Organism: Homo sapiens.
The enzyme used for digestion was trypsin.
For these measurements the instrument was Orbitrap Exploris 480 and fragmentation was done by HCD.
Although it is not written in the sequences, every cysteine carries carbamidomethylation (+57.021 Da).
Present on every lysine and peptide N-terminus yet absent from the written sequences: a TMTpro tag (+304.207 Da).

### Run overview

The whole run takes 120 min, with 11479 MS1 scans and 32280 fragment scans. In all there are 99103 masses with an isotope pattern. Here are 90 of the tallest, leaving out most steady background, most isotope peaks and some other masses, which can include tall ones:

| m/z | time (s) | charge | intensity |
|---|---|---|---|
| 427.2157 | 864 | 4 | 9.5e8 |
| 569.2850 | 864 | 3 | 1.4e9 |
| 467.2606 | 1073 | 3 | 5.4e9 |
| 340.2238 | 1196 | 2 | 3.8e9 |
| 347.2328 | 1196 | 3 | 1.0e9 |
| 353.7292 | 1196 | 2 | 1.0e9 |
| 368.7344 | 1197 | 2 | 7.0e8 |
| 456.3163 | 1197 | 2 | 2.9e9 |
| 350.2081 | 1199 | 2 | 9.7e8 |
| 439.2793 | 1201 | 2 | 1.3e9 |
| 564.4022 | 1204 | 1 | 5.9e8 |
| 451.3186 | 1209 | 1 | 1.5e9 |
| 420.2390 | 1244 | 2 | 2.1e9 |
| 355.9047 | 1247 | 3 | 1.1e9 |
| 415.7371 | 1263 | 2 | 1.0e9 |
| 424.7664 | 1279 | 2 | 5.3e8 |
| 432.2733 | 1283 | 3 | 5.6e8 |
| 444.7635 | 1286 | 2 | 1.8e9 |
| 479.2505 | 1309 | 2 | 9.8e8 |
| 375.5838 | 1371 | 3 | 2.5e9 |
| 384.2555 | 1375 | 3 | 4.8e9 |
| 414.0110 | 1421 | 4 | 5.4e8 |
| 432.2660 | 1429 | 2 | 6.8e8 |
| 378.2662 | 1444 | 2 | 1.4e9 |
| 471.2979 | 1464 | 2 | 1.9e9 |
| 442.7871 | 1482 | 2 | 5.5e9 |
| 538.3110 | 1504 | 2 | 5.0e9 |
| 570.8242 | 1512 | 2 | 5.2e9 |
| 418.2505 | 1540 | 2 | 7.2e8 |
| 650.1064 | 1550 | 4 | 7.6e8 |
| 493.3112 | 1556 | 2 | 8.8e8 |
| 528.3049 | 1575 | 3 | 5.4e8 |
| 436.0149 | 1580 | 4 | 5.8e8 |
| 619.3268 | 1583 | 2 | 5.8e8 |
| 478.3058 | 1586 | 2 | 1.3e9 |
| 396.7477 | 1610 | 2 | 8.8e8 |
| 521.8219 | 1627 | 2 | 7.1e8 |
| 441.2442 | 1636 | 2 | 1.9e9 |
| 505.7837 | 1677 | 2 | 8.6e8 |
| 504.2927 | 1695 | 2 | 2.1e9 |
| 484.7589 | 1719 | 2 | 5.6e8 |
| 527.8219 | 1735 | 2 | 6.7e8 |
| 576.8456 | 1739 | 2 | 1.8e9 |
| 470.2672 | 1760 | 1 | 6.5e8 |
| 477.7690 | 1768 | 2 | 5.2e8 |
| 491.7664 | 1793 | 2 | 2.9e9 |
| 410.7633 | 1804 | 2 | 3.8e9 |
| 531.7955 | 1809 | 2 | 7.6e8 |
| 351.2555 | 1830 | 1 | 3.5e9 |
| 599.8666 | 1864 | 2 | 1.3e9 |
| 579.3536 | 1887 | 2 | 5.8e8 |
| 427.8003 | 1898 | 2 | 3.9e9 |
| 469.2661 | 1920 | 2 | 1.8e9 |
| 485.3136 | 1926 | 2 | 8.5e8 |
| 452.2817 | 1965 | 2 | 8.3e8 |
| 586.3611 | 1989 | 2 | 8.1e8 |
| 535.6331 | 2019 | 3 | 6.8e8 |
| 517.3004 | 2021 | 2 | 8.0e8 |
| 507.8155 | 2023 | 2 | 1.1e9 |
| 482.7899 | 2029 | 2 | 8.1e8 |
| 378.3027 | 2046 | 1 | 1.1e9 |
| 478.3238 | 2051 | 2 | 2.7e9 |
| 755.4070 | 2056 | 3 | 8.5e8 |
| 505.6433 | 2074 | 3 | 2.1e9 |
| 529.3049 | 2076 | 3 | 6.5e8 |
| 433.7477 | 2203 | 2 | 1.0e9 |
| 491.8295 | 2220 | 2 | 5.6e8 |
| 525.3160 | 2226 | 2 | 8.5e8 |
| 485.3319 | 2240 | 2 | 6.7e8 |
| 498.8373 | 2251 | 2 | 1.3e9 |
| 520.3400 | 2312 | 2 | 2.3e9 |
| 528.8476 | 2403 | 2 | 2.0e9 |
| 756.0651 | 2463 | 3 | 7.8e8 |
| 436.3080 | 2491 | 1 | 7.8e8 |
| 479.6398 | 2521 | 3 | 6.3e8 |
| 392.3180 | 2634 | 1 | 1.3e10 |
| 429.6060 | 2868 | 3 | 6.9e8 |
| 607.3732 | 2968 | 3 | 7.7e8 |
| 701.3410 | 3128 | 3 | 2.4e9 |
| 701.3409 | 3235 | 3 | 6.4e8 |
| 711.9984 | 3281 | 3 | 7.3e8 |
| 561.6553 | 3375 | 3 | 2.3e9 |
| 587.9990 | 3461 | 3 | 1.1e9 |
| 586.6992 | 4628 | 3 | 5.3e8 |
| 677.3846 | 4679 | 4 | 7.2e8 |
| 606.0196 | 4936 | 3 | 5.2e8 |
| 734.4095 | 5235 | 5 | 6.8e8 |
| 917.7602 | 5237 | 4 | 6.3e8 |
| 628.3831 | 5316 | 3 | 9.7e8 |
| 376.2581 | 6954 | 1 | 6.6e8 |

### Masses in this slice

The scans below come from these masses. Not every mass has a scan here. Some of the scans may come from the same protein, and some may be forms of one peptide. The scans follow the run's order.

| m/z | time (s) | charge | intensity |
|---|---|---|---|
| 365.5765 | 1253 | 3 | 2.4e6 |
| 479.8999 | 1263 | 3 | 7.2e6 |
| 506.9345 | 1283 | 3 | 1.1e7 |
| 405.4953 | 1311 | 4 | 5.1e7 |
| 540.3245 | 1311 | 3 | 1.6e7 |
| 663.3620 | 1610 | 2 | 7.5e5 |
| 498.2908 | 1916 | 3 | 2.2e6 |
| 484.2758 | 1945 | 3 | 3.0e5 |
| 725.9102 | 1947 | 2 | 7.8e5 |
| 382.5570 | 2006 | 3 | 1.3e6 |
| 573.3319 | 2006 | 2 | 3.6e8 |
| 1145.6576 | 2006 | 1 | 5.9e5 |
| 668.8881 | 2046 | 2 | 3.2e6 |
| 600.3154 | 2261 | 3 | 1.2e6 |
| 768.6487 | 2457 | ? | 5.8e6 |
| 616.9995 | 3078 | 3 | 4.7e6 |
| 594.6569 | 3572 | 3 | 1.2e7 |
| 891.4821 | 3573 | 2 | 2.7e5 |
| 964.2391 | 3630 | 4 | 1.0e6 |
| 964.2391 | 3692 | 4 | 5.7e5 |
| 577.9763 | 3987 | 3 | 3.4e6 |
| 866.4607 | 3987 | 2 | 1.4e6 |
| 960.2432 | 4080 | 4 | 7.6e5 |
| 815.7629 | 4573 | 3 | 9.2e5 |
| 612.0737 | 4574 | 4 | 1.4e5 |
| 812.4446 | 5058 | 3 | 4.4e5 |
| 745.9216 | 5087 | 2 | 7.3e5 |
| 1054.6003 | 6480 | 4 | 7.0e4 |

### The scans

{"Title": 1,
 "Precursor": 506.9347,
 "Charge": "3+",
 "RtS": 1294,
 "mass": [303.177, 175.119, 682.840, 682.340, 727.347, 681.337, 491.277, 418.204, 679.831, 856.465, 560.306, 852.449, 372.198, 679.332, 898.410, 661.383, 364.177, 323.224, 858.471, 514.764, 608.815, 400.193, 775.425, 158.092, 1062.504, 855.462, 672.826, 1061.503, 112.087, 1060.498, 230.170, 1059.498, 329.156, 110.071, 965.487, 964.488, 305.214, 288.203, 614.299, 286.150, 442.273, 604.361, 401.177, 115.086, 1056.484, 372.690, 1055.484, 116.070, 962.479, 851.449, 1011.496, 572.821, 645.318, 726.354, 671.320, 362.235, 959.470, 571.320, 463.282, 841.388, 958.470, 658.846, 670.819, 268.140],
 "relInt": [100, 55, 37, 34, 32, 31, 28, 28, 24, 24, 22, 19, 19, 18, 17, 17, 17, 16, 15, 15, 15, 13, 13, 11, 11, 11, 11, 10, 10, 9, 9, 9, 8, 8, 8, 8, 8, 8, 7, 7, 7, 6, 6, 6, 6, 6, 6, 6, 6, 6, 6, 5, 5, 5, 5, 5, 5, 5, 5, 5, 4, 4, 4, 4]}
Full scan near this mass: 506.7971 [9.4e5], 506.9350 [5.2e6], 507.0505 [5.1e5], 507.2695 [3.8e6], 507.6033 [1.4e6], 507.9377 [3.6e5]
Likeliest peptide: GEIGNP(+15.99)GRDGAR (medium)
Peaks accounted for:
m/z 303.177: y(3)
m/z 175.119: y(1)
m/z 727.347: y(7)-NH3
m/z 491.277: b(2)
m/z 418.204: y(4)
m/z 898.410: y(9)-NH3
m/z 661.383: b(4)
m/z 364.177: y(7)-NH3++
m/z 514.764: y(10)++
m/z 608.815: b(9)++
m/z 400.193: y(4)-H2O
m/z 775.425: b(5)
m/z 158.092: y(1)-NH3
m/z 112.087: R-NH3 immonium
m/z 329.156: int. GRD
m/z 305.214: cleaved tag
m/z 614.299: y(6)-NH3
m/z 286.150: y(3)-NH3
m/z 604.361: b(3)
m/z 401.177: y(4)-NH3
m/z 372.690: y(7)++
m/z 1011.496: y(10)-NH3
m/z 362.235: b(1)
m/z 463.282: a(2)
m/z 841.388: y(8)-NH3

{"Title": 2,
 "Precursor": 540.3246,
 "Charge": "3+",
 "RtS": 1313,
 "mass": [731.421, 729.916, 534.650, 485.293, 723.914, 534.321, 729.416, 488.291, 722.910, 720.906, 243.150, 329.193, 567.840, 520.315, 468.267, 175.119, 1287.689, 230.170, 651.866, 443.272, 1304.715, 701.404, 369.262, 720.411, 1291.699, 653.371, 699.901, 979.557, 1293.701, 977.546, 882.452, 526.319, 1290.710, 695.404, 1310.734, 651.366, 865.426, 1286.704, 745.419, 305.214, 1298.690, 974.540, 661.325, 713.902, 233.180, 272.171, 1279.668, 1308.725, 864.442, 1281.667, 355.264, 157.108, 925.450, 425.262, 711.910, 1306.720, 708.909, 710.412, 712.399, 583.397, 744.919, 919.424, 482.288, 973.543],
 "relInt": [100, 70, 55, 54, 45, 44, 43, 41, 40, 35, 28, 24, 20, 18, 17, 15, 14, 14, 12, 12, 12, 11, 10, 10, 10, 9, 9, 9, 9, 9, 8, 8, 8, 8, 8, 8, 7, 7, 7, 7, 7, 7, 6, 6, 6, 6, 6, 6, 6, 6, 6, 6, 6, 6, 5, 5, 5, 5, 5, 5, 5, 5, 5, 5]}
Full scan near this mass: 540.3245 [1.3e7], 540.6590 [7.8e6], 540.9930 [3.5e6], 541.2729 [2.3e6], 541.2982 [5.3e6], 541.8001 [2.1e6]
Likeliest peptide: KGPAGDRGPR (high)
Peaks accounted for:
m/z 534.650: precursor-NH3+++
m/z 485.293: y(4)
m/z 534.321: precursor-H2O+++
m/z 243.150: y(4)++
m/z 329.193: y(3)
m/z 567.840: b(6)++
m/z 468.267: y(4)-NH3
m/z 175.119: y(1)
m/z 369.262: b(1)++
m/z 882.452: y(9)
m/z 865.426: y(9)-NH3
m/z 305.214: cleaved tag
m/z 272.171: y(2)
m/z 864.442: y(9)-H2O
m/z 157.108: y(1)-H2O

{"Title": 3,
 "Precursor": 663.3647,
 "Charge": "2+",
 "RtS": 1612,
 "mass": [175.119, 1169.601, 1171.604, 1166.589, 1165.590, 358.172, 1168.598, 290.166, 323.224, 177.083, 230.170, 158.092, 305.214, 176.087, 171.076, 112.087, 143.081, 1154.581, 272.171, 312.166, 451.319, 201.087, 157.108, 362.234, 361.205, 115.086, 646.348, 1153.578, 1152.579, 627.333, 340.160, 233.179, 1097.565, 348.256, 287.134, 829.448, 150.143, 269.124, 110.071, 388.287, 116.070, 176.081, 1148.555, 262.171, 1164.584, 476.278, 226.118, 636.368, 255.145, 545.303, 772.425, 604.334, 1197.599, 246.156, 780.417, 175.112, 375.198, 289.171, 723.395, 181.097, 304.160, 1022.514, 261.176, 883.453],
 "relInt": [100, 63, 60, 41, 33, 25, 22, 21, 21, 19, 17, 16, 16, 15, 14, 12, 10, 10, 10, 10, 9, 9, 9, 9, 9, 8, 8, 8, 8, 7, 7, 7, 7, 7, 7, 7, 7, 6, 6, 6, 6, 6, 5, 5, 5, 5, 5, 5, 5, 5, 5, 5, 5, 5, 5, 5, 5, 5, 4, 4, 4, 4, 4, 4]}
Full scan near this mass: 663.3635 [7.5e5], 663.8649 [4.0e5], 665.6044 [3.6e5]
Likeliest peptide: GNAGPAGPAGPR (high)
Peaks accounted for:
m/z 175.119: y(1)
m/z 158.092: y(1)-NH3
m/z 305.214: cleaved tag
m/z 112.087: R-NH3 immonium
m/z 272.171: y(2)
m/z 312.166: y(3)-NH3
m/z 157.108: y(1)-H2O
m/z 362.234: b(1)
m/z 340.160: int. NAGP
m/z 829.448: b(7)
m/z 476.278: b(2)
m/z 226.118: int. AGP
m/z 255.145: y(2)-NH3
m/z 772.425: b(6)
m/z 604.334: b(4)

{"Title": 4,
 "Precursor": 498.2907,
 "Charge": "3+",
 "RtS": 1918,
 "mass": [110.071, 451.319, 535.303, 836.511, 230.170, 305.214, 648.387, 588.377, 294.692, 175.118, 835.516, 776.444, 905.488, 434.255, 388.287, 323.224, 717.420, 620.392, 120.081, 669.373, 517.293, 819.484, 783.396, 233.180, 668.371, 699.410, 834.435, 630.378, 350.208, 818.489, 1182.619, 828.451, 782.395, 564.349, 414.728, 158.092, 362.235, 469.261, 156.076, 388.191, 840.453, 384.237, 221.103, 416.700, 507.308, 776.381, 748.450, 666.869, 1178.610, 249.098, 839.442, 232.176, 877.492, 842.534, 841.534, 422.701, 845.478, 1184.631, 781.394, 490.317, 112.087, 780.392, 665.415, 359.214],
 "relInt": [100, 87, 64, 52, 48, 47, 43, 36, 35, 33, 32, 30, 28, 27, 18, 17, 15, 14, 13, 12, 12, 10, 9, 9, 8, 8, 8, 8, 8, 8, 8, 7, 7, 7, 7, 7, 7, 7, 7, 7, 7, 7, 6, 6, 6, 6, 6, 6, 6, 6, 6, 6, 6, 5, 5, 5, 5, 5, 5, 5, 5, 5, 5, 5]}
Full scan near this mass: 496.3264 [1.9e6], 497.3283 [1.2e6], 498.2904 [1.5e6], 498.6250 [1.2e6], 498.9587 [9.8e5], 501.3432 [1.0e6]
Likeliest peptide: ETLQQ(+0.98)HK (high)
Peaks accounted for:
m/z 110.071: H immonium
m/z 451.319: y(1)
m/z 535.303: b(2)
m/z 305.214: cleaved tag
m/z 648.387: b(3)
m/z 588.377: y(2)
m/z 294.692: y(2)++
m/z 776.444: b(4)
m/z 905.488: b(5)
m/z 434.255: b(1)
m/z 717.420: y(3)
m/z 620.392: a(3)
m/z 517.293: b(2)-H2O
m/z 699.410: y(3)-H2O
m/z 630.378: b(3)-H2O
m/z 828.451: y(4)-NH3
m/z 414.728: y(4)-NH3++
m/z 507.308: a(2)
m/z 748.450: a(4)
m/z 877.492: a(5)
m/z 845.478: y(4)
m/z 359.214: y(3)++

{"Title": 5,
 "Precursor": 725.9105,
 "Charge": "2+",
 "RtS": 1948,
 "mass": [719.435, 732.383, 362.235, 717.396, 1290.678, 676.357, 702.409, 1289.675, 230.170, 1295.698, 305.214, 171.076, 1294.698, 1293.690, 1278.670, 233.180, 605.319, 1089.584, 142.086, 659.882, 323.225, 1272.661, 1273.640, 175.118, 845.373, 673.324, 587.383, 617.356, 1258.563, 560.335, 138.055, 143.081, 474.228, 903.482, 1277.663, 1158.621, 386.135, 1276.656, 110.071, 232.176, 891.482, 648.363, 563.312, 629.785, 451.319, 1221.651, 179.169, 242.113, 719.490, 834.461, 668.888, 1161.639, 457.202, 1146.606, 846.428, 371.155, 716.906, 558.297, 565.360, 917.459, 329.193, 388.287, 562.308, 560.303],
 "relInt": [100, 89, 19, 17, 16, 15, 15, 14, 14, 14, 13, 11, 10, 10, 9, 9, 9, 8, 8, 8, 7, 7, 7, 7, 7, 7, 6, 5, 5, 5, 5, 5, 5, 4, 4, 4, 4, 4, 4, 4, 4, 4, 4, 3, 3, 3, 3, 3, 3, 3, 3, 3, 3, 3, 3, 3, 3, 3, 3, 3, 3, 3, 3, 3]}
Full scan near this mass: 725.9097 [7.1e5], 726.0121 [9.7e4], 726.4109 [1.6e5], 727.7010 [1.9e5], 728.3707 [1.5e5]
Likeliest peptide: GPTGDPGKN (high)
Peaks accounted for:
m/z 719.435: y(4)
m/z 732.383: b(5)
m/z 362.235: b(1)
m/z 717.396: precursor-NH3++
m/z 702.409: y(4)-NH3
m/z 305.214: cleaved tag
m/z 1089.584: y(8)
m/z 659.882: b(8)++
m/z 587.383: int. PGK
m/z 617.356: b(4)
m/z 560.335: b(3)
m/z 891.482: y(6)
m/z 834.461: y(5)
m/z 371.155: int. PTGD
m/z 716.906: precursor-H2O++
m/z 565.360: y(2)

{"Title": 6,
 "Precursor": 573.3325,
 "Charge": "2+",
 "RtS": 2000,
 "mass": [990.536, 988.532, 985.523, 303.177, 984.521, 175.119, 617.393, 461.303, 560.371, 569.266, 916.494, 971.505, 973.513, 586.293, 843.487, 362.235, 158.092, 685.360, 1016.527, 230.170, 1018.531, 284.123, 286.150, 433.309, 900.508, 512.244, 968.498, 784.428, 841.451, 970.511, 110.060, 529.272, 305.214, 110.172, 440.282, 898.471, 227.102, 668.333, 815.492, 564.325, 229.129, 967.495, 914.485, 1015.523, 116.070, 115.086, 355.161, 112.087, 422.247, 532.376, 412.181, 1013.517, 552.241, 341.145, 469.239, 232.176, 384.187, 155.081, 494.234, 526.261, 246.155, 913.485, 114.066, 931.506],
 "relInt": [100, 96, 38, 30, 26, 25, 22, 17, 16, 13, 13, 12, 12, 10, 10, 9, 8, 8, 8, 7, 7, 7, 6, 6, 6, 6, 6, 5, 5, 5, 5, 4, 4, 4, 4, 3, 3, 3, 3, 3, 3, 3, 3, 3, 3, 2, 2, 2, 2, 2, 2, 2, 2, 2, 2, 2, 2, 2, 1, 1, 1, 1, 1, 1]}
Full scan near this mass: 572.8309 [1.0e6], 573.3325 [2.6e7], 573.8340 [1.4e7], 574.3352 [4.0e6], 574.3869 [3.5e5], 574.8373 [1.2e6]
Likeliest peptide: GVVGPQ(+0.98)GAR (high)
Peaks accounted for:
m/z 303.177: y(3)
m/z 175.119: y(1)
m/z 617.393: b(4)
m/z 461.303: b(2)
m/z 560.371: b(3)
m/z 569.266: y(6)-NH3
m/z 586.293: y(6)
m/z 843.487: b(6)
m/z 362.235: b(1)
m/z 158.092: y(1)-NH3
m/z 685.360: y(7)
m/z 284.123: int. GPQ(+0.98)
m/z 286.150: y(3)-NH3
m/z 433.309: a(2)
m/z 900.508: b(7)
m/z 512.244: y(5)-NH3
m/z 784.428: y(8)
m/z 529.272: y(5)
m/z 305.214: cleaved tag
m/z 668.333: y(7)-NH3
m/z 815.492: a(6)
m/z 564.325: precursor-H2O++
m/z 229.129: y(2)-NH3
m/z 355.161: int. PQ(+0.98)GA
m/z 112.087: R-NH3 immonium
m/z 532.376: a(3)
m/z 341.145: int. GPQ(+0.98)G
m/z 246.155: y(2)

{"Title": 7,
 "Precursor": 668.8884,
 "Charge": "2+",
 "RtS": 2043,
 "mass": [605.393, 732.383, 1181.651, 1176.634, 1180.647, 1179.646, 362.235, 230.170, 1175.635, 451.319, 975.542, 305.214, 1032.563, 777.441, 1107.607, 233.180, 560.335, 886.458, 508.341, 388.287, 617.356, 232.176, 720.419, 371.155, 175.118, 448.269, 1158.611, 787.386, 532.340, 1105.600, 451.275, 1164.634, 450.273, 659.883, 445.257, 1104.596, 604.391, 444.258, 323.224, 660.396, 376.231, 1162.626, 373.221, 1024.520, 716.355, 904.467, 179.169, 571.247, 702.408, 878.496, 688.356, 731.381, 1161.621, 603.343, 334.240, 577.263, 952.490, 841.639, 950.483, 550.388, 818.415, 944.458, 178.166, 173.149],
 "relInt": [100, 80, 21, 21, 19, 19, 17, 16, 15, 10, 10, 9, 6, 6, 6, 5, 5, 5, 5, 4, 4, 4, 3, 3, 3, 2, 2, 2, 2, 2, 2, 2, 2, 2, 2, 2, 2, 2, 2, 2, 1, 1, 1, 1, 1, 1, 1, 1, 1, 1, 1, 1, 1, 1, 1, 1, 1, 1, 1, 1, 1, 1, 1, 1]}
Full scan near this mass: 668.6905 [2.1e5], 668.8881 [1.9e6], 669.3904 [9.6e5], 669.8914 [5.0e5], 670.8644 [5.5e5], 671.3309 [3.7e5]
Relative to scan 5, the neutral mass is about 114.04 Da lighter. Shared peaks include scan 5's b(1), b(3), b(4) and b(5). Shifted by that mass: scan 5's y(2) to 451.319 (y(1) here), y(4) to 605.393 (y(3) here), y(5) to 720.419 (y(4) here), y(6) to 777.441 (y(5) here), y(8) to 975.542 (y(7) here).
Likeliest peptide: GPTGDPGK (high)
Peaks accounted for:
m/z 605.393: y(3)
m/z 732.383: b(5)
m/z 362.235: b(1)
m/z 451.319: y(1)
m/z 975.542: y(7)
m/z 305.214: cleaved tag
m/z 777.441: y(5)
m/z 560.335: b(3)
m/z 886.458: b(7)
m/z 508.341: y(2)
m/z 617.356: b(4)
m/z 720.419: y(4)
m/z 371.155: int. PTGD
m/z 532.340: a(3)
m/z 659.883: precursor-H2O++
m/z 702.408: y(4)-H2O
m/z 878.496: y(6)
m/z 334.240: a(1)

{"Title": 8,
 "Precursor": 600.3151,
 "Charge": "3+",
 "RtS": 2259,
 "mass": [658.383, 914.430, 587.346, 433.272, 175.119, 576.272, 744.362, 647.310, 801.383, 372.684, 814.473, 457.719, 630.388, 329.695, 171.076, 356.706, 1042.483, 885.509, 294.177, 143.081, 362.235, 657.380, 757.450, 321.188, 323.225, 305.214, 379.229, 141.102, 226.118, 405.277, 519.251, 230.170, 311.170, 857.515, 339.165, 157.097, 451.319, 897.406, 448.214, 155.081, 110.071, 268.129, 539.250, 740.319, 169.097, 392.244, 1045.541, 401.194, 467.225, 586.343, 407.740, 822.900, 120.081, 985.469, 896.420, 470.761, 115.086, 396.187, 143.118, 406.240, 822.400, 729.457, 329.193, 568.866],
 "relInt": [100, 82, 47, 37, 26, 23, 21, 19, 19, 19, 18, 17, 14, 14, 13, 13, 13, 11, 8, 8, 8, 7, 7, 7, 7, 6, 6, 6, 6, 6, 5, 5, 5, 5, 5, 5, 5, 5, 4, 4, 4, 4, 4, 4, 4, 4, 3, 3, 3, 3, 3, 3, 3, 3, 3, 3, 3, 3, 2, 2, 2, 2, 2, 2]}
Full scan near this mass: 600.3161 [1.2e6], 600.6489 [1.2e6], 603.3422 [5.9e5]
Likeliest peptide: GAPGAVGAP(+15.99)GPAGATGDR (fairly high)
Peaks accounted for:
m/z 658.383: b(5)
m/z 914.430: y(10)
m/z 587.346: b(4)
m/z 433.272: b(2)
m/z 175.119: y(1)
m/z 576.272: y(6)
m/z 744.362: y(8)
m/z 647.310: y(7)
m/z 801.383: y(9)
m/z 372.684: y(8)++
m/z 814.473: b(7)
m/z 457.719: y(10)++
m/z 630.388: a(5)
m/z 171.076: int. P(+15.99)G
m/z 1042.483: y(12)
m/z 885.509: b(8)
m/z 143.081: int. P(+15.99)G-CO
m/z 362.235: b(1)
m/z 757.450: b(6)
m/z 305.214: cleaved tag
m/z 141.102: int. AP-CO
m/z 226.118: int. APG
m/z 405.277: a(2)
m/z 519.251: y(5)
m/z 857.515: a(8)
m/z 339.165: int. AP(+15.99)GP
m/z 157.097: int. VG
m/z 897.406: y(10)-NH3
m/z 448.214: y(4)
m/z 155.081: int. PG
m/z 268.129: int. P(+15.99)GP
m/z 169.097: int. AP
m/z 401.194: y(9)++
m/z 467.225: int. P(+15.99)GPAGA
m/z 985.469: y(11)
m/z 896.420: y(10)-H2O
m/z 396.187: int. P(+15.99)GPAG
m/z 729.457: a(6)

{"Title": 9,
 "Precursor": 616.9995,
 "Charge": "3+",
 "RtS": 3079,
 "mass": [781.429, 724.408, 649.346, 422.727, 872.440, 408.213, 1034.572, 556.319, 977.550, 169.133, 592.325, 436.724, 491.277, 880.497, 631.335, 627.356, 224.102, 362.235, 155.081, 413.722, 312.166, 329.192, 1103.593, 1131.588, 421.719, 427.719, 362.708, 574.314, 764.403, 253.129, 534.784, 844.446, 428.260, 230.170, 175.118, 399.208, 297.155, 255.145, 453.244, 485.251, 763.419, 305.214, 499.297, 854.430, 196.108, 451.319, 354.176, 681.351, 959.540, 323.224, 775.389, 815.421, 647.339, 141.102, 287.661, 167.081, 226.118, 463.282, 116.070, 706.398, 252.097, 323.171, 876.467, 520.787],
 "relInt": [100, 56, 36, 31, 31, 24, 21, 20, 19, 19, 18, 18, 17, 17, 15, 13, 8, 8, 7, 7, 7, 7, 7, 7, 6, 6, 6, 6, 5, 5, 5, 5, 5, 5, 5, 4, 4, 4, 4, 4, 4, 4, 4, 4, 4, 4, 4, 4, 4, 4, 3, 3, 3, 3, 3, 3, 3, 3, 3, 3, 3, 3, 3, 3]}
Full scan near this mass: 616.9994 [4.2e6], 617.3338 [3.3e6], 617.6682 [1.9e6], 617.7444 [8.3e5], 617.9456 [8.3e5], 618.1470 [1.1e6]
Likeliest peptide: GETGPS(-18.01)GPVGPAGAVGPR (fairly high)
Peaks accounted for:
m/z 781.429: y(9)
m/z 724.408: y(8)
m/z 649.346: b(4)
m/z 872.440: b(7)
m/z 1034.572: y(12)
m/z 556.319: y(6)
m/z 977.550: y(11)
m/z 592.325: b(3)
m/z 491.277: b(2)
m/z 880.497: y(10)
m/z 631.335: b(4)-H2O
m/z 627.356: y(7)
m/z 224.102: int. GPS(-18.01)
m/z 362.235: b(1)
m/z 155.081: int. GP
m/z 312.166: y(3)-NH3
m/z 329.192: y(3)
m/z 1103.593: y(13)
m/z 362.708: y(8)++
m/z 574.314: b(3)-H2O
m/z 764.403: y(9)-NH3
m/z 844.446: a(7)
m/z 428.260: y(4)
m/z 175.118: y(1)
m/z 297.155: int. PAGA
m/z 255.145: y(2)-NH3
m/z 453.244: int. PAGAVG
m/z 305.214: cleaved tag
m/z 499.297: y(5)
m/z 854.430: b(7)-H2O
m/z 815.421: b(6)
m/z 167.081: int. PS(-18.01)
m/z 226.118: int. GPA
m/z 463.282: a(2)
m/z 323.171: int. S(-18.01)GPV

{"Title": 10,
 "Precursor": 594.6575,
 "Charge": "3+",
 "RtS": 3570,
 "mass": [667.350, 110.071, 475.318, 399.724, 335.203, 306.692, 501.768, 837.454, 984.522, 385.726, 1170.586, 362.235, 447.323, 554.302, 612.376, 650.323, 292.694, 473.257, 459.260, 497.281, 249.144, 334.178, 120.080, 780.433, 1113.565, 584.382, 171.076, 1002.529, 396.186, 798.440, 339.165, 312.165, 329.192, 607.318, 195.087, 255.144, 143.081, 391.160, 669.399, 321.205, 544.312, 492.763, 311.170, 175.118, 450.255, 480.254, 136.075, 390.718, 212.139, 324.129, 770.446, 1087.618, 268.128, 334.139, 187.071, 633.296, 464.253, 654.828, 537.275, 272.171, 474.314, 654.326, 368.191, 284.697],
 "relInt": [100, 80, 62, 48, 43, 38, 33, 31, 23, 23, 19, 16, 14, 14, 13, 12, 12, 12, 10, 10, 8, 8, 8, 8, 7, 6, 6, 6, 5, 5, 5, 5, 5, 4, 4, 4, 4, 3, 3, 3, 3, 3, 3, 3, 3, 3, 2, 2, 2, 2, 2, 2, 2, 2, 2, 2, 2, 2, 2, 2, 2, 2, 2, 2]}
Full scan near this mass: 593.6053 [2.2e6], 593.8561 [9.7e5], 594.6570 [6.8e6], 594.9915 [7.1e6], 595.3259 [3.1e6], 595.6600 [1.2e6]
Likeliest peptide: GLHGEFGLP(+15.99)GPAGPR (fairly high)
Peaks accounted for:
m/z 667.350: y(7)
m/z 110.071: H immonium
m/z 475.318: b(2)
m/z 399.724: b(5)++
m/z 335.203: b(4)++
m/z 306.692: b(3)++
m/z 501.768: b(7)++
m/z 837.454: y(9)
m/z 984.522: y(10)
m/z 1170.586: y(12)
m/z 362.235: b(1)
m/z 447.323: a(2)
m/z 554.302: y(6)
m/z 612.376: b(3)
m/z 650.323: y(7)-NH3
m/z 473.257: b(6)++
m/z 497.281: y(5)
m/z 249.144: y(5)++
m/z 334.178: y(7)++
m/z 120.080: F immonium
m/z 780.433: y(8)
m/z 1113.565: y(11)
m/z 584.382: a(3)
m/z 171.076: int. P(+15.99)G
m/z 1002.529: b(7)
m/z 396.186: int. P(+15.99)GPAG
m/z 798.440: b(5)
m/z 339.165: int. P(+15.99)GPA
m/z 312.165: y(3)-NH3
m/z 329.192: y(3)
m/z 195.087: int. HG
m/z 255.144: y(2)-NH3
m/z 143.081: int. P(+15.99)G-CO
m/z 391.160: int. GEFG
m/z 669.399: b(4)
m/z 492.763: y(10)++
m/z 175.118: y(1)
m/z 480.254: y(5)-NH3
m/z 390.718: y(8)++
m/z 324.129: int. HGE
m/z 770.446: a(5)
m/z 268.128: int. P(+15.99)GP
m/z 334.139: int. GEF
m/z 187.071: int. GE
m/z 464.253: b(6)-H2O++
m/z 654.828: y(13)++ isotope
m/z 537.275: y(6)-NH3
m/z 272.171: y(2)
m/z 654.326: y(13)++

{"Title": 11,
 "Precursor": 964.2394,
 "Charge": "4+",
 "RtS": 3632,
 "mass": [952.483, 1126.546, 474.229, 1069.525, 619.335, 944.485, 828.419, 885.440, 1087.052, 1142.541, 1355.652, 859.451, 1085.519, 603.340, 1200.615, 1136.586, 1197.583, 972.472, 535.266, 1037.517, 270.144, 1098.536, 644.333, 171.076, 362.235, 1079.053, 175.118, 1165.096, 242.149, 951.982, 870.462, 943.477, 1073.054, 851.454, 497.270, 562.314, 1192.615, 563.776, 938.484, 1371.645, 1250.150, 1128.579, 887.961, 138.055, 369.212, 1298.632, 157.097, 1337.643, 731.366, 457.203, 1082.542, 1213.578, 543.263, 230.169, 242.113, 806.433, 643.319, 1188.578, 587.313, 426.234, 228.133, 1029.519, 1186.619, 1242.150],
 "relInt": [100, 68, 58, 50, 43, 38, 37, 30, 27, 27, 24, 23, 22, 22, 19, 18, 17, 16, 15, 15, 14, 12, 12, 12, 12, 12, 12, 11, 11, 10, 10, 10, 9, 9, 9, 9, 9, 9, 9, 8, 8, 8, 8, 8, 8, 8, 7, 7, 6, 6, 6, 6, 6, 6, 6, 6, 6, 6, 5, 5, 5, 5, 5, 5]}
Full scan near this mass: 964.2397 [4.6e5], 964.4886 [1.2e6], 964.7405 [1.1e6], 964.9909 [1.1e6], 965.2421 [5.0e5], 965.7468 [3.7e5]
Likeliest peptide: GP(+15.99)SGP(+15.99)P(+15.99)GPDGNKGEP(+15.99)GVVGAVGTAGPSGPSGLP(+15.99)GER (very low); or GP(+15.99)SGPP(+15.99)GP(+15.99)DGNKGEP(+15.99)GVVGAVGTAGPSGPSGLP(+15.99)GER (very low)
The site of the modification is ambiguous.
Peaks accounted for, assuming the first:
m/z 952.483: b(14)++
m/z 1126.546: y(12)
m/z 474.229: y(4)
m/z 1069.525: y(11)
m/z 619.335: b(4)
m/z 828.419: y(8)
m/z 885.440: y(9)
m/z 1087.052: b(17)++
m/z 1355.652: y(15)
m/z 859.451: b(12)++
m/z 1200.615: b(20)++
m/z 1136.586: b(18)++
m/z 1197.583: y(13)
m/z 972.472: y(10)
m/z 535.266: y(11)++
m/z 1037.517: b(16)++
m/z 270.144: int. P(+15.99)GV
m/z 644.333: y(6)
m/z 171.076: int. GP(+15.99)
m/z 362.235: b(1)
m/z 175.118: y(1)
m/z 1165.096: b(19)++
m/z 943.477: b(14)-H2O++
m/z 497.270: int. P(+15.99)GVVGA
m/z 562.314: b(3)
m/z 563.776: y(12)++
m/z 1250.150: b(21)++
m/z 887.961: b(13)++
m/z 369.212: int. P(+15.99)GVV
m/z 1298.632: y(14)
m/z 157.097: int. GV
m/z 1337.643: y(15)-H2O
m/z 731.366: y(7)
m/z 457.203: y(4)-NH3
m/z 242.113: int. GPS
m/z 587.313: y(5)
m/z 426.234: int. P(+15.99)GVVG
m/z 228.133: int. VGA

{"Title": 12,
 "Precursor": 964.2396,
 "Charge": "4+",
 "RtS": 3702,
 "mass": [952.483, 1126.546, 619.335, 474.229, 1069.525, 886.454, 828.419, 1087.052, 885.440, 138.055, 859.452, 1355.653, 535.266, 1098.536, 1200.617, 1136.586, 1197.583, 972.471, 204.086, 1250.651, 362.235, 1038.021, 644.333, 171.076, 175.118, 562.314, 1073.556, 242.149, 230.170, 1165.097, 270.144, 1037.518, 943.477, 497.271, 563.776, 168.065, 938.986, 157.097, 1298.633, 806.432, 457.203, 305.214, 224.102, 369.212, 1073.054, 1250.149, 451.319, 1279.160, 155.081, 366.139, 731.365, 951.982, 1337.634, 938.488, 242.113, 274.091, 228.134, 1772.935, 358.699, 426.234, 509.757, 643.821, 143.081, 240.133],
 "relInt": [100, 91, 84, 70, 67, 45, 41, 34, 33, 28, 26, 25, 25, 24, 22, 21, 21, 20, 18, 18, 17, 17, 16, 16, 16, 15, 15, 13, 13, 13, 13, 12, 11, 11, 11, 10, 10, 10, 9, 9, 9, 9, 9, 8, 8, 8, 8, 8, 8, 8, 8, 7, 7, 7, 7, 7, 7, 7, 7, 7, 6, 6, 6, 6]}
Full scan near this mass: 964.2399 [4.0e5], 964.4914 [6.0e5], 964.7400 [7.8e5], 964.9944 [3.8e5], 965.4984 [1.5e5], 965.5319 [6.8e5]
Likeliest peptide: GP(+15.99)SGPP(+15.99)GP(+15.99)DGNKGEP(+15.99)GVVGAVGTAGPSGPSGLP(+15.99)GER (medium)
Peaks accounted for:
m/z 952.483: b(14)++
m/z 1126.546: y(12)
m/z 619.335: b(4)
m/z 474.229: y(4)
m/z 1069.525: y(11)
m/z 886.454: b(7)
m/z 828.419: y(8)
m/z 1087.052: b(17)++
m/z 885.440: y(9)
m/z 859.452: b(12)++
m/z 1355.653: y(15)
m/z 535.266: y(11)++
m/z 1200.617: b(20)++
m/z 1136.586: b(18)++
m/z 1197.583: y(13)
m/z 972.471: y(10)
m/z 1250.651: b(21)++ isotope
m/z 362.235: b(1)
m/z 1038.021: b(16)++ isotope
m/z 644.333: y(6)
m/z 171.076: int. P(+15.99)G
m/z 175.118: y(1)
m/z 562.314: b(3)
m/z 1165.097: b(19)++
m/z 270.144: int. P(+15.99)GV
m/z 1037.518: b(16)++
m/z 943.477: b(14)-H2O++
m/z 497.271: int. P(+15.99)GVVGA
m/z 563.776: y(12)++
m/z 157.097: int. GV
m/z 1298.633: y(14)
m/z 457.203: y(4)-NH3
m/z 305.214: cleaved tag
m/z 224.102: int. SGP-H2O
m/z 369.212: int. P(+15.99)GVV
m/z 1250.149: b(21)++
m/z 155.081: int. GP
m/z 731.365: y(7)
m/z 1337.634: y(15)-H2O
m/z 242.113: int. SGP
m/z 228.134: int. VGA
m/z 426.234: int. P(+15.99)GVVG
m/z 143.081: int. P(+15.99)G-CO

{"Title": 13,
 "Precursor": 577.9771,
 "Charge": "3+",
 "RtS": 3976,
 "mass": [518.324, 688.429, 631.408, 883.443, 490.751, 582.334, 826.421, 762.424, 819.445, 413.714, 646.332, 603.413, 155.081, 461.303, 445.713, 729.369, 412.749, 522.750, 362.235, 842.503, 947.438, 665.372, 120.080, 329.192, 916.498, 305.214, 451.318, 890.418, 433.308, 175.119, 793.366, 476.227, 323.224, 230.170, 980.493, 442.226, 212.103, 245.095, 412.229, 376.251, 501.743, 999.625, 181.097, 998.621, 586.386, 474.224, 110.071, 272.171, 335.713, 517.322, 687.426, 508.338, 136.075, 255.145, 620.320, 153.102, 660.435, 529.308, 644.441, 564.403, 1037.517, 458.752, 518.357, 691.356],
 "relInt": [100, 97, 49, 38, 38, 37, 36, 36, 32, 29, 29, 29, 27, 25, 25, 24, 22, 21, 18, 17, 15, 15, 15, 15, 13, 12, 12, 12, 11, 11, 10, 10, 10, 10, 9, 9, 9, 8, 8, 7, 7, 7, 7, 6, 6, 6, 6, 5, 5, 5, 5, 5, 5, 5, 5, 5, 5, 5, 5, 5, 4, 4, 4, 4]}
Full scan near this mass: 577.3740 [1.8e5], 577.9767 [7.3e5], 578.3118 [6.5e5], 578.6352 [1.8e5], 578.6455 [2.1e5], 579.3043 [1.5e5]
Likeliest peptide: GVGLGPGPM(+15.99)GLM(+15.99)GPR (high)
Peaks accounted for:
m/z 518.324: b(3)
m/z 688.429: b(5)
m/z 631.408: b(4)
m/z 883.443: y(9)-CH4SO
m/z 490.751: y(10)-CH4SO++
m/z 582.334: y(6)-CH4SO
m/z 826.421: y(8)-CH4SO
m/z 413.714: y(8)-CH4SO++
m/z 646.332: y(6)
m/z 603.413: a(4)
m/z 155.081: int. GP
m/z 461.303: b(2)
m/z 445.713: y(8)++
m/z 729.369: y(7)-CH4SO
m/z 522.750: y(10)++
m/z 362.235: b(1)
m/z 842.503: b(7)
m/z 947.438: y(9)
m/z 329.192: y(3)
m/z 305.214: cleaved tag
m/z 890.418: y(8)
m/z 433.308: a(2)
m/z 175.119: y(1)
m/z 793.366: y(7)
m/z 476.227: y(4)
m/z 980.493: y(10)-CH4SO
m/z 442.226: y(9)-CH4SO++
m/z 212.103: int. GPG
m/z 245.095: int. PM(+15.99)
m/z 412.229: y(4)-CH4SO
m/z 474.224: y(9)++
m/z 272.171: y(2)
m/z 255.145: y(2)-NH3
m/z 660.435: a(5)
m/z 1037.517: y(11)-CH4SO

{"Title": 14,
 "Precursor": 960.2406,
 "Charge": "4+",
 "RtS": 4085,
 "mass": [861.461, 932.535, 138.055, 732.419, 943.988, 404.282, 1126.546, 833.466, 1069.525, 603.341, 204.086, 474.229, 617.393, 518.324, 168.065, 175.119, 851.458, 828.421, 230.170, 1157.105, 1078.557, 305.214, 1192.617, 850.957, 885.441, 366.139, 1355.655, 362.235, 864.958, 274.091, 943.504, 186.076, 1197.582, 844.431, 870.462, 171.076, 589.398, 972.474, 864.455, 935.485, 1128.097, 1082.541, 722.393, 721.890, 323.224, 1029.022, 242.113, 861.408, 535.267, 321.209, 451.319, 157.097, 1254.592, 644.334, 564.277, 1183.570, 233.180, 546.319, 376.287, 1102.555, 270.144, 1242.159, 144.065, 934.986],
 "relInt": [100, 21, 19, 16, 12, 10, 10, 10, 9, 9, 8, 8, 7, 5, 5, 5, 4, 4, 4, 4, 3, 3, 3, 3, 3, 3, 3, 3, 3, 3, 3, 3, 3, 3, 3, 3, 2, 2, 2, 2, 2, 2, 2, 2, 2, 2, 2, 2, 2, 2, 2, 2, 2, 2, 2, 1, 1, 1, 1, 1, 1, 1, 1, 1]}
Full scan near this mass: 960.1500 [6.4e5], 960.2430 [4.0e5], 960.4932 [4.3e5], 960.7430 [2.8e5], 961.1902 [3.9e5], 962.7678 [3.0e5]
Likeliest peptide: GPSGPP(+15.99)GP(+15.99)DGNKGEP(+15.99)GVVGAVGTAGPSGPSGLP(+15.99)GER (very low)
Peaks accounted for:
m/z 732.419: int. KGEP(+15.99)
m/z 1126.546: y(12)
m/z 1069.525: y(11)
m/z 603.341: b(4)
m/z 474.229: y(4)
m/z 518.324: a(3)
m/z 175.119: y(1)
m/z 851.458: b(12)++
m/z 828.421: y(8)
m/z 1157.105: b(19)++
m/z 305.214: cleaved tag
m/z 1192.617: b(20)++
m/z 885.441: y(9)
m/z 1355.655: y(15)
m/z 362.235: b(1)
m/z 1197.582: y(13)
m/z 870.462: b(7)
m/z 972.474: y(10)
m/z 935.485: b(14)-H2O++
m/z 242.113: int. PSG
m/z 535.267: y(11)++
m/z 644.334: y(6)
m/z 546.319: b(3)
m/z 270.144: int. P(+15.99)GV
m/z 1242.159: b(21)++

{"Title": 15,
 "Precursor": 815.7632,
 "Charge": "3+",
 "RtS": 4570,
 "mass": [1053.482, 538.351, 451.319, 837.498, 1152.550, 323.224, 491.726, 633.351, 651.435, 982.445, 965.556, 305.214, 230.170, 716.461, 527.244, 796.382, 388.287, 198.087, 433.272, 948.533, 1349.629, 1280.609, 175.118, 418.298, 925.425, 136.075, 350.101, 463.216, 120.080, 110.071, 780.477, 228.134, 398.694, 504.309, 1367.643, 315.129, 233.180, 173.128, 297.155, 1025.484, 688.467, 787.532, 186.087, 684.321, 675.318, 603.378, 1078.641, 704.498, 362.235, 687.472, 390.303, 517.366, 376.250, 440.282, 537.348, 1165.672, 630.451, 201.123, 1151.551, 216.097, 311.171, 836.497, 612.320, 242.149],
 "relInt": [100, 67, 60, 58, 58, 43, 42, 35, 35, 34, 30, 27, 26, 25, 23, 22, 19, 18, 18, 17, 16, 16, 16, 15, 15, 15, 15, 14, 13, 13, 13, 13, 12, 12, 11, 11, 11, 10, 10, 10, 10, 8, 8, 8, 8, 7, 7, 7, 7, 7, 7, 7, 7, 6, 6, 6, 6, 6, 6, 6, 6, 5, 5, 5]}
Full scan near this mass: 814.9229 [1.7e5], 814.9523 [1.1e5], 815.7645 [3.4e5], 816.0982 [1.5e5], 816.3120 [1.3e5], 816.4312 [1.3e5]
Likeliest peptide: QAEM(+31.99)EGAVQSIQGELSK (fairly high)
Peaks accounted for:
m/z 1053.482: b(7)
m/z 538.351: y(2)
m/z 451.319: y(1)
m/z 837.498: y(5)
m/z 1152.550: b(8)
m/z 633.351: b(3)
m/z 651.435: y(3)
m/z 982.445: b(6)
m/z 965.556: y(6)
m/z 305.214: cleaved tag
m/z 796.382: b(4)
m/z 198.087: int. QS-H2O
m/z 433.272: b(1)
m/z 948.533: y(6)-NH3
m/z 1349.629: b(10)-H2O
m/z 1280.609: b(9)
m/z 925.425: b(5)
m/z 350.101: int. M(+31.99)EG
m/z 780.477: y(4)
m/z 228.134: int. VQ
m/z 504.309: b(2)
m/z 1367.643: b(10)
m/z 315.129: int. QGE
m/z 173.128: int. SI-CO
m/z 1025.484: a(7)
m/z 186.087: int. QG
m/z 1078.641: y(7)
m/z 1165.672: y(8)
m/z 201.123: int. SI
m/z 216.097: int. QS
m/z 242.149: int. IQ

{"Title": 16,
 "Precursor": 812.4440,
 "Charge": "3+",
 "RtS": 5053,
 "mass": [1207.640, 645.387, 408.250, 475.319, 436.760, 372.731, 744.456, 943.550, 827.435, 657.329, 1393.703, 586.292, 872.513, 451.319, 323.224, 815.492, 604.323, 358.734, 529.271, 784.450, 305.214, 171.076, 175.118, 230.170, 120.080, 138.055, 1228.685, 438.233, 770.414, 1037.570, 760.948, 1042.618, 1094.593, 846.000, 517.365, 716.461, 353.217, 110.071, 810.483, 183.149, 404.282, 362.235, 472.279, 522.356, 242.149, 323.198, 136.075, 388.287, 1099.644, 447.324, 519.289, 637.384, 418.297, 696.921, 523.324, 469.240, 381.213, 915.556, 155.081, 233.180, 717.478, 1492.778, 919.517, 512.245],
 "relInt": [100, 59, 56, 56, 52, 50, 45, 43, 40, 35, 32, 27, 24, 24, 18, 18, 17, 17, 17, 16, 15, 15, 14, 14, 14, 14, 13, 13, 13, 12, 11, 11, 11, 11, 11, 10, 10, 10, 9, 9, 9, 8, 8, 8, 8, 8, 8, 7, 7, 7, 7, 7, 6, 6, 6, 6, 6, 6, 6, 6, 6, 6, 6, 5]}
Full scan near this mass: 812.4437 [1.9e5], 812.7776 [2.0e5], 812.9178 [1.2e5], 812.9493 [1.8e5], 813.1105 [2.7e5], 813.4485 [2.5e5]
Likeliest peptide: GLP(+15.99)GVAGAVGEP(+15.99)GPLGIAGP(+15.99)P(+15.99)GAR (medium)
Peaks accounted for:
m/z 1207.640: y(13)
m/z 645.387: b(4)
m/z 475.319: b(2)
m/z 744.456: b(5)
m/z 943.550: b(8)
m/z 827.435: y(9)
m/z 657.329: y(7)
m/z 1393.703: y(15)
m/z 586.292: y(6)
m/z 872.513: b(7)
m/z 815.492: b(6)
m/z 604.323: y(13)++
m/z 529.271: y(5)
m/z 305.214: cleaved tag
m/z 171.076: int. P(+15.99)G
m/z 175.118: y(1)
m/z 1228.685: b(11)
m/z 438.233: int. P(+15.99)GPLG
m/z 770.414: y(8)
m/z 1037.570: y(11)
m/z 1042.618: b(9)
m/z 1094.593: y(12)
m/z 716.461: a(5)
m/z 362.235: b(1)
m/z 242.149: int. GIA
m/z 1099.644: b(10)
m/z 447.324: a(2)
m/z 519.289: y(11)++
m/z 469.240: int. P(+15.99)GVAGA
m/z 381.213: int. P(+15.99)GPL
m/z 915.556: a(8)
m/z 155.081: int. GP
m/z 1492.778: y(16)
m/z 512.245: y(5)-NH3

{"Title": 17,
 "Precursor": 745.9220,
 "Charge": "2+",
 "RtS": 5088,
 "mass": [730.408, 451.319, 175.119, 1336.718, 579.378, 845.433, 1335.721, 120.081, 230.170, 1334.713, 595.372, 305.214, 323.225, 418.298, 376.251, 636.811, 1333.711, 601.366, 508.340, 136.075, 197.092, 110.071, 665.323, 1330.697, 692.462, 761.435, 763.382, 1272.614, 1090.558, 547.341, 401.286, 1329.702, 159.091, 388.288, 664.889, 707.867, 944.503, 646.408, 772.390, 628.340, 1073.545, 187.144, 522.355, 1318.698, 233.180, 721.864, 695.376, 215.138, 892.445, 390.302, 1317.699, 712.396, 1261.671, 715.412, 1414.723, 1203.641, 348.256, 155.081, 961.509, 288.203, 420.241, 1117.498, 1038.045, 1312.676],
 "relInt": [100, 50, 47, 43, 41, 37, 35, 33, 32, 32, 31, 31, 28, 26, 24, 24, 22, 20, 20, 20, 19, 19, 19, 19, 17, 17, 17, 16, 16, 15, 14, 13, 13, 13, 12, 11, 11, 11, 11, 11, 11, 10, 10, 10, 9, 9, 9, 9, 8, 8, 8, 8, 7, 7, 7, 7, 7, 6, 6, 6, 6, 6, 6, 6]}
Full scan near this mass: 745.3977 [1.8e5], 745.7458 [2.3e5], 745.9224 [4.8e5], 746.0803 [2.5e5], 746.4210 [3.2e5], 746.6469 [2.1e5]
Likeliest peptide: LEVN(+0.98)EAELLR (high)
Peaks accounted for:
m/z 730.408: y(6)
m/z 175.119: y(1)
m/z 845.433: y(7)
m/z 305.214: cleaved tag
m/z 418.298: b(1)
m/z 601.366: y(5)
m/z 761.435: b(4)
m/z 1090.558: b(7)
m/z 547.341: b(2)
m/z 401.286: y(3)
m/z 944.503: y(8)
m/z 646.408: b(3)
m/z 1073.545: y(9)
m/z 390.302: a(1)
m/z 712.396: y(6)-H2O
m/z 1203.641: b(8)
m/z 961.509: b(6)
m/z 288.203: y(2)

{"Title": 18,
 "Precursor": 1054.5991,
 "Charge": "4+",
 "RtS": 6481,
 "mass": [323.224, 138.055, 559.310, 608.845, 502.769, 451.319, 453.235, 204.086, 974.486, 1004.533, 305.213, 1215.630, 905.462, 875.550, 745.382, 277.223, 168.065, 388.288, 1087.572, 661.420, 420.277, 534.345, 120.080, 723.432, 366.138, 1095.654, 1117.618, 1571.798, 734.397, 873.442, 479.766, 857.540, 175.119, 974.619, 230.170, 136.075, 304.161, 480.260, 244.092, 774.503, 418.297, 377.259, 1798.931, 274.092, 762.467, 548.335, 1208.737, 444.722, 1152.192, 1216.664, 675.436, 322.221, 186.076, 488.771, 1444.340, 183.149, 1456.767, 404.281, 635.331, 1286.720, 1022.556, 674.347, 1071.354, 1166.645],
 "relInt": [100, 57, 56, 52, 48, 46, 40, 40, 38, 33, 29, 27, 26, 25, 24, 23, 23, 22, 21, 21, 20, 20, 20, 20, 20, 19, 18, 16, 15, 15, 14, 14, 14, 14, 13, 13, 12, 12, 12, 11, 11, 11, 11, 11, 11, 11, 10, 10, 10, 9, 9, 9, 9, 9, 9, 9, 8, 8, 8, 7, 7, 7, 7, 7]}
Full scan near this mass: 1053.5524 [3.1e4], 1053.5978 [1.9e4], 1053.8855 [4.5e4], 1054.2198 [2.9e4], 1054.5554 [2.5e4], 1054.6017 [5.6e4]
Likeliest peptide: SDQVNGVLVLSLLDKIIGAVDQIQLTQAQLEER picked at isotope +1 (high)
Peaks accounted for:
m/z 974.486: y(8)
m/z 1004.533: b(7)
m/z 305.213: cleaved tag
m/z 1215.630: y(10)
m/z 905.462: b(6)
m/z 745.382: y(6)
m/z 1087.572: y(9)
m/z 661.420: int. LDK
m/z 1095.654: b(15)++
m/z 1117.618: b(8)
m/z 1571.798: y(13)
m/z 734.397: b(4)
m/z 873.442: y(7)
m/z 175.119: y(1)
m/z 304.161: y(2)
m/z 774.503: int. LLDK
m/z 1798.931: y(16)
m/z 1208.737: b(17)++
m/z 1152.192: b(16)++
m/z 1456.767: y(12)
m/z 635.331: b(3)
m/z 1286.720: y(20)++
m/z 674.347: y(5)

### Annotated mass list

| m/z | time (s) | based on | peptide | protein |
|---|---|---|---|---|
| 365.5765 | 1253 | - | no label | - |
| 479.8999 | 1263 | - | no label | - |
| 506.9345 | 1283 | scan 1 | GEIGNP(+15.99)GRDGAR (uncertain) | COL1A2, if the peptide is right |
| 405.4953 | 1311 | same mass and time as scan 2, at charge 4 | KGPAGDRGPR | COL1A2 |
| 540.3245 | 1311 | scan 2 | KGPAGDRGPR | COL1A2 |
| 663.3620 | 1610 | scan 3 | GNAGPAGPAGPR | COL1A2 |
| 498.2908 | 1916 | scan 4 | ETLQQ(+0.98)HK | HSP90B1 (or a close relative) |
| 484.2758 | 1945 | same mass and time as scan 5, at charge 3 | GPTGDPGKN | COL1A2 |
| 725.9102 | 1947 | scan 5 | GPTGDPGKN | COL1A2 |
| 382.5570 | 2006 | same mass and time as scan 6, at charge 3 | GVVGPQ(+0.98)GAR | COL1A2 |
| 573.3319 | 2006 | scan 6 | GVVGPQ(+0.98)GAR | COL1A2 |
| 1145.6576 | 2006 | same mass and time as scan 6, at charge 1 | GVVGPQ(+0.98)GAR | COL1A2 |
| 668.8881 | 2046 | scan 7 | GPTGDPGK | COL1A2 |
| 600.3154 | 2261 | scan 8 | GAPGAVGAP(+15.99)GPAGATGDR | COL1A2 |
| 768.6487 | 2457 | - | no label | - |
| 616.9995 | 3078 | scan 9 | GETGPS(-18.01)GPVGPAGAVGPR | COL1A2 |
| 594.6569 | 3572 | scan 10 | GLHGEFGLP(+15.99)GPAGPR | COL1A2 |
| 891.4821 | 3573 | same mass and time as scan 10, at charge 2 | GLHGEFGLP(+15.99)GPAGPR | COL1A2 |
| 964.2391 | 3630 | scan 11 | GP(+15.99)SGP(+15.99)P(+15.99)GPDGNKGEP(+15.99)GVVGAVGTAGPSGPSGLP(+15.99)GER (only a guess) | COL1A2, if the peptide is right |
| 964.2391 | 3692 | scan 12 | GP(+15.99)SGPP(+15.99)GP(+15.99)DGNKGEP(+15.99)GVVGAVGTAGPSGPSGLP(+15.99)GER (uncertain) | COL1A2, if the peptide is right |
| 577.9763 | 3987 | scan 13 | GVGLGPGPM(+15.99)GLM(+15.99)GPR | COL1A2 |
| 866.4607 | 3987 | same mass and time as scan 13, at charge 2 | GVGLGPGPM(+15.99)GLM(+15.99)GPR | COL1A2 |
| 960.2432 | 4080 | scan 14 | GPSGPP(+15.99)GP(+15.99)DGNKGEP(+15.99)GVVGAVGTAGPSGPSGLP(+15.99)GER (only a guess) | COL1A2, if the peptide is right |
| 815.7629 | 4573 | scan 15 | QAEM(+31.99)EGAVQSIQGELSK | CAVIN1 |
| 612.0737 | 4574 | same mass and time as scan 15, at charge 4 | QAEM(+31.99)EGAVQSIQGELSK | CAVIN1 |
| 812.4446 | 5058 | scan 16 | GLP(+15.99)GVAGAVGEP(+15.99)GPLGIAGP(+15.99)P(+15.99)GAR (uncertain) | COL1A2, if the peptide is right |
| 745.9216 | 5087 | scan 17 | LEVN(+0.98)EAELLR | CAVIN1 |
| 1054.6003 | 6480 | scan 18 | SDQVNGVLVLSLLDKIIGAVDQIQLTQAQLEER picked at isotope +1 | CAVIN1 |

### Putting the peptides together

- Scans 2, 3, 5, 6, 7, 8, 9, 10 and 13: 9 peptides of Collagen alpha-2(I) chain (COL1A2, P08123). These scans cover residues 32-41, 85-99, 157-165, 271-282, 499-507, 574-588, 676-693 and 979-996 of its 1366 residues. Scans 1, 11, 12, 14 and 16 may belong here too.
- Scans 15, 17 and 18: 3 peptides of Caveolae-associated protein 1 (CAVIN1, Q6NZI2). These scans cover residues 46-95 and 138-147 of its 390 residues.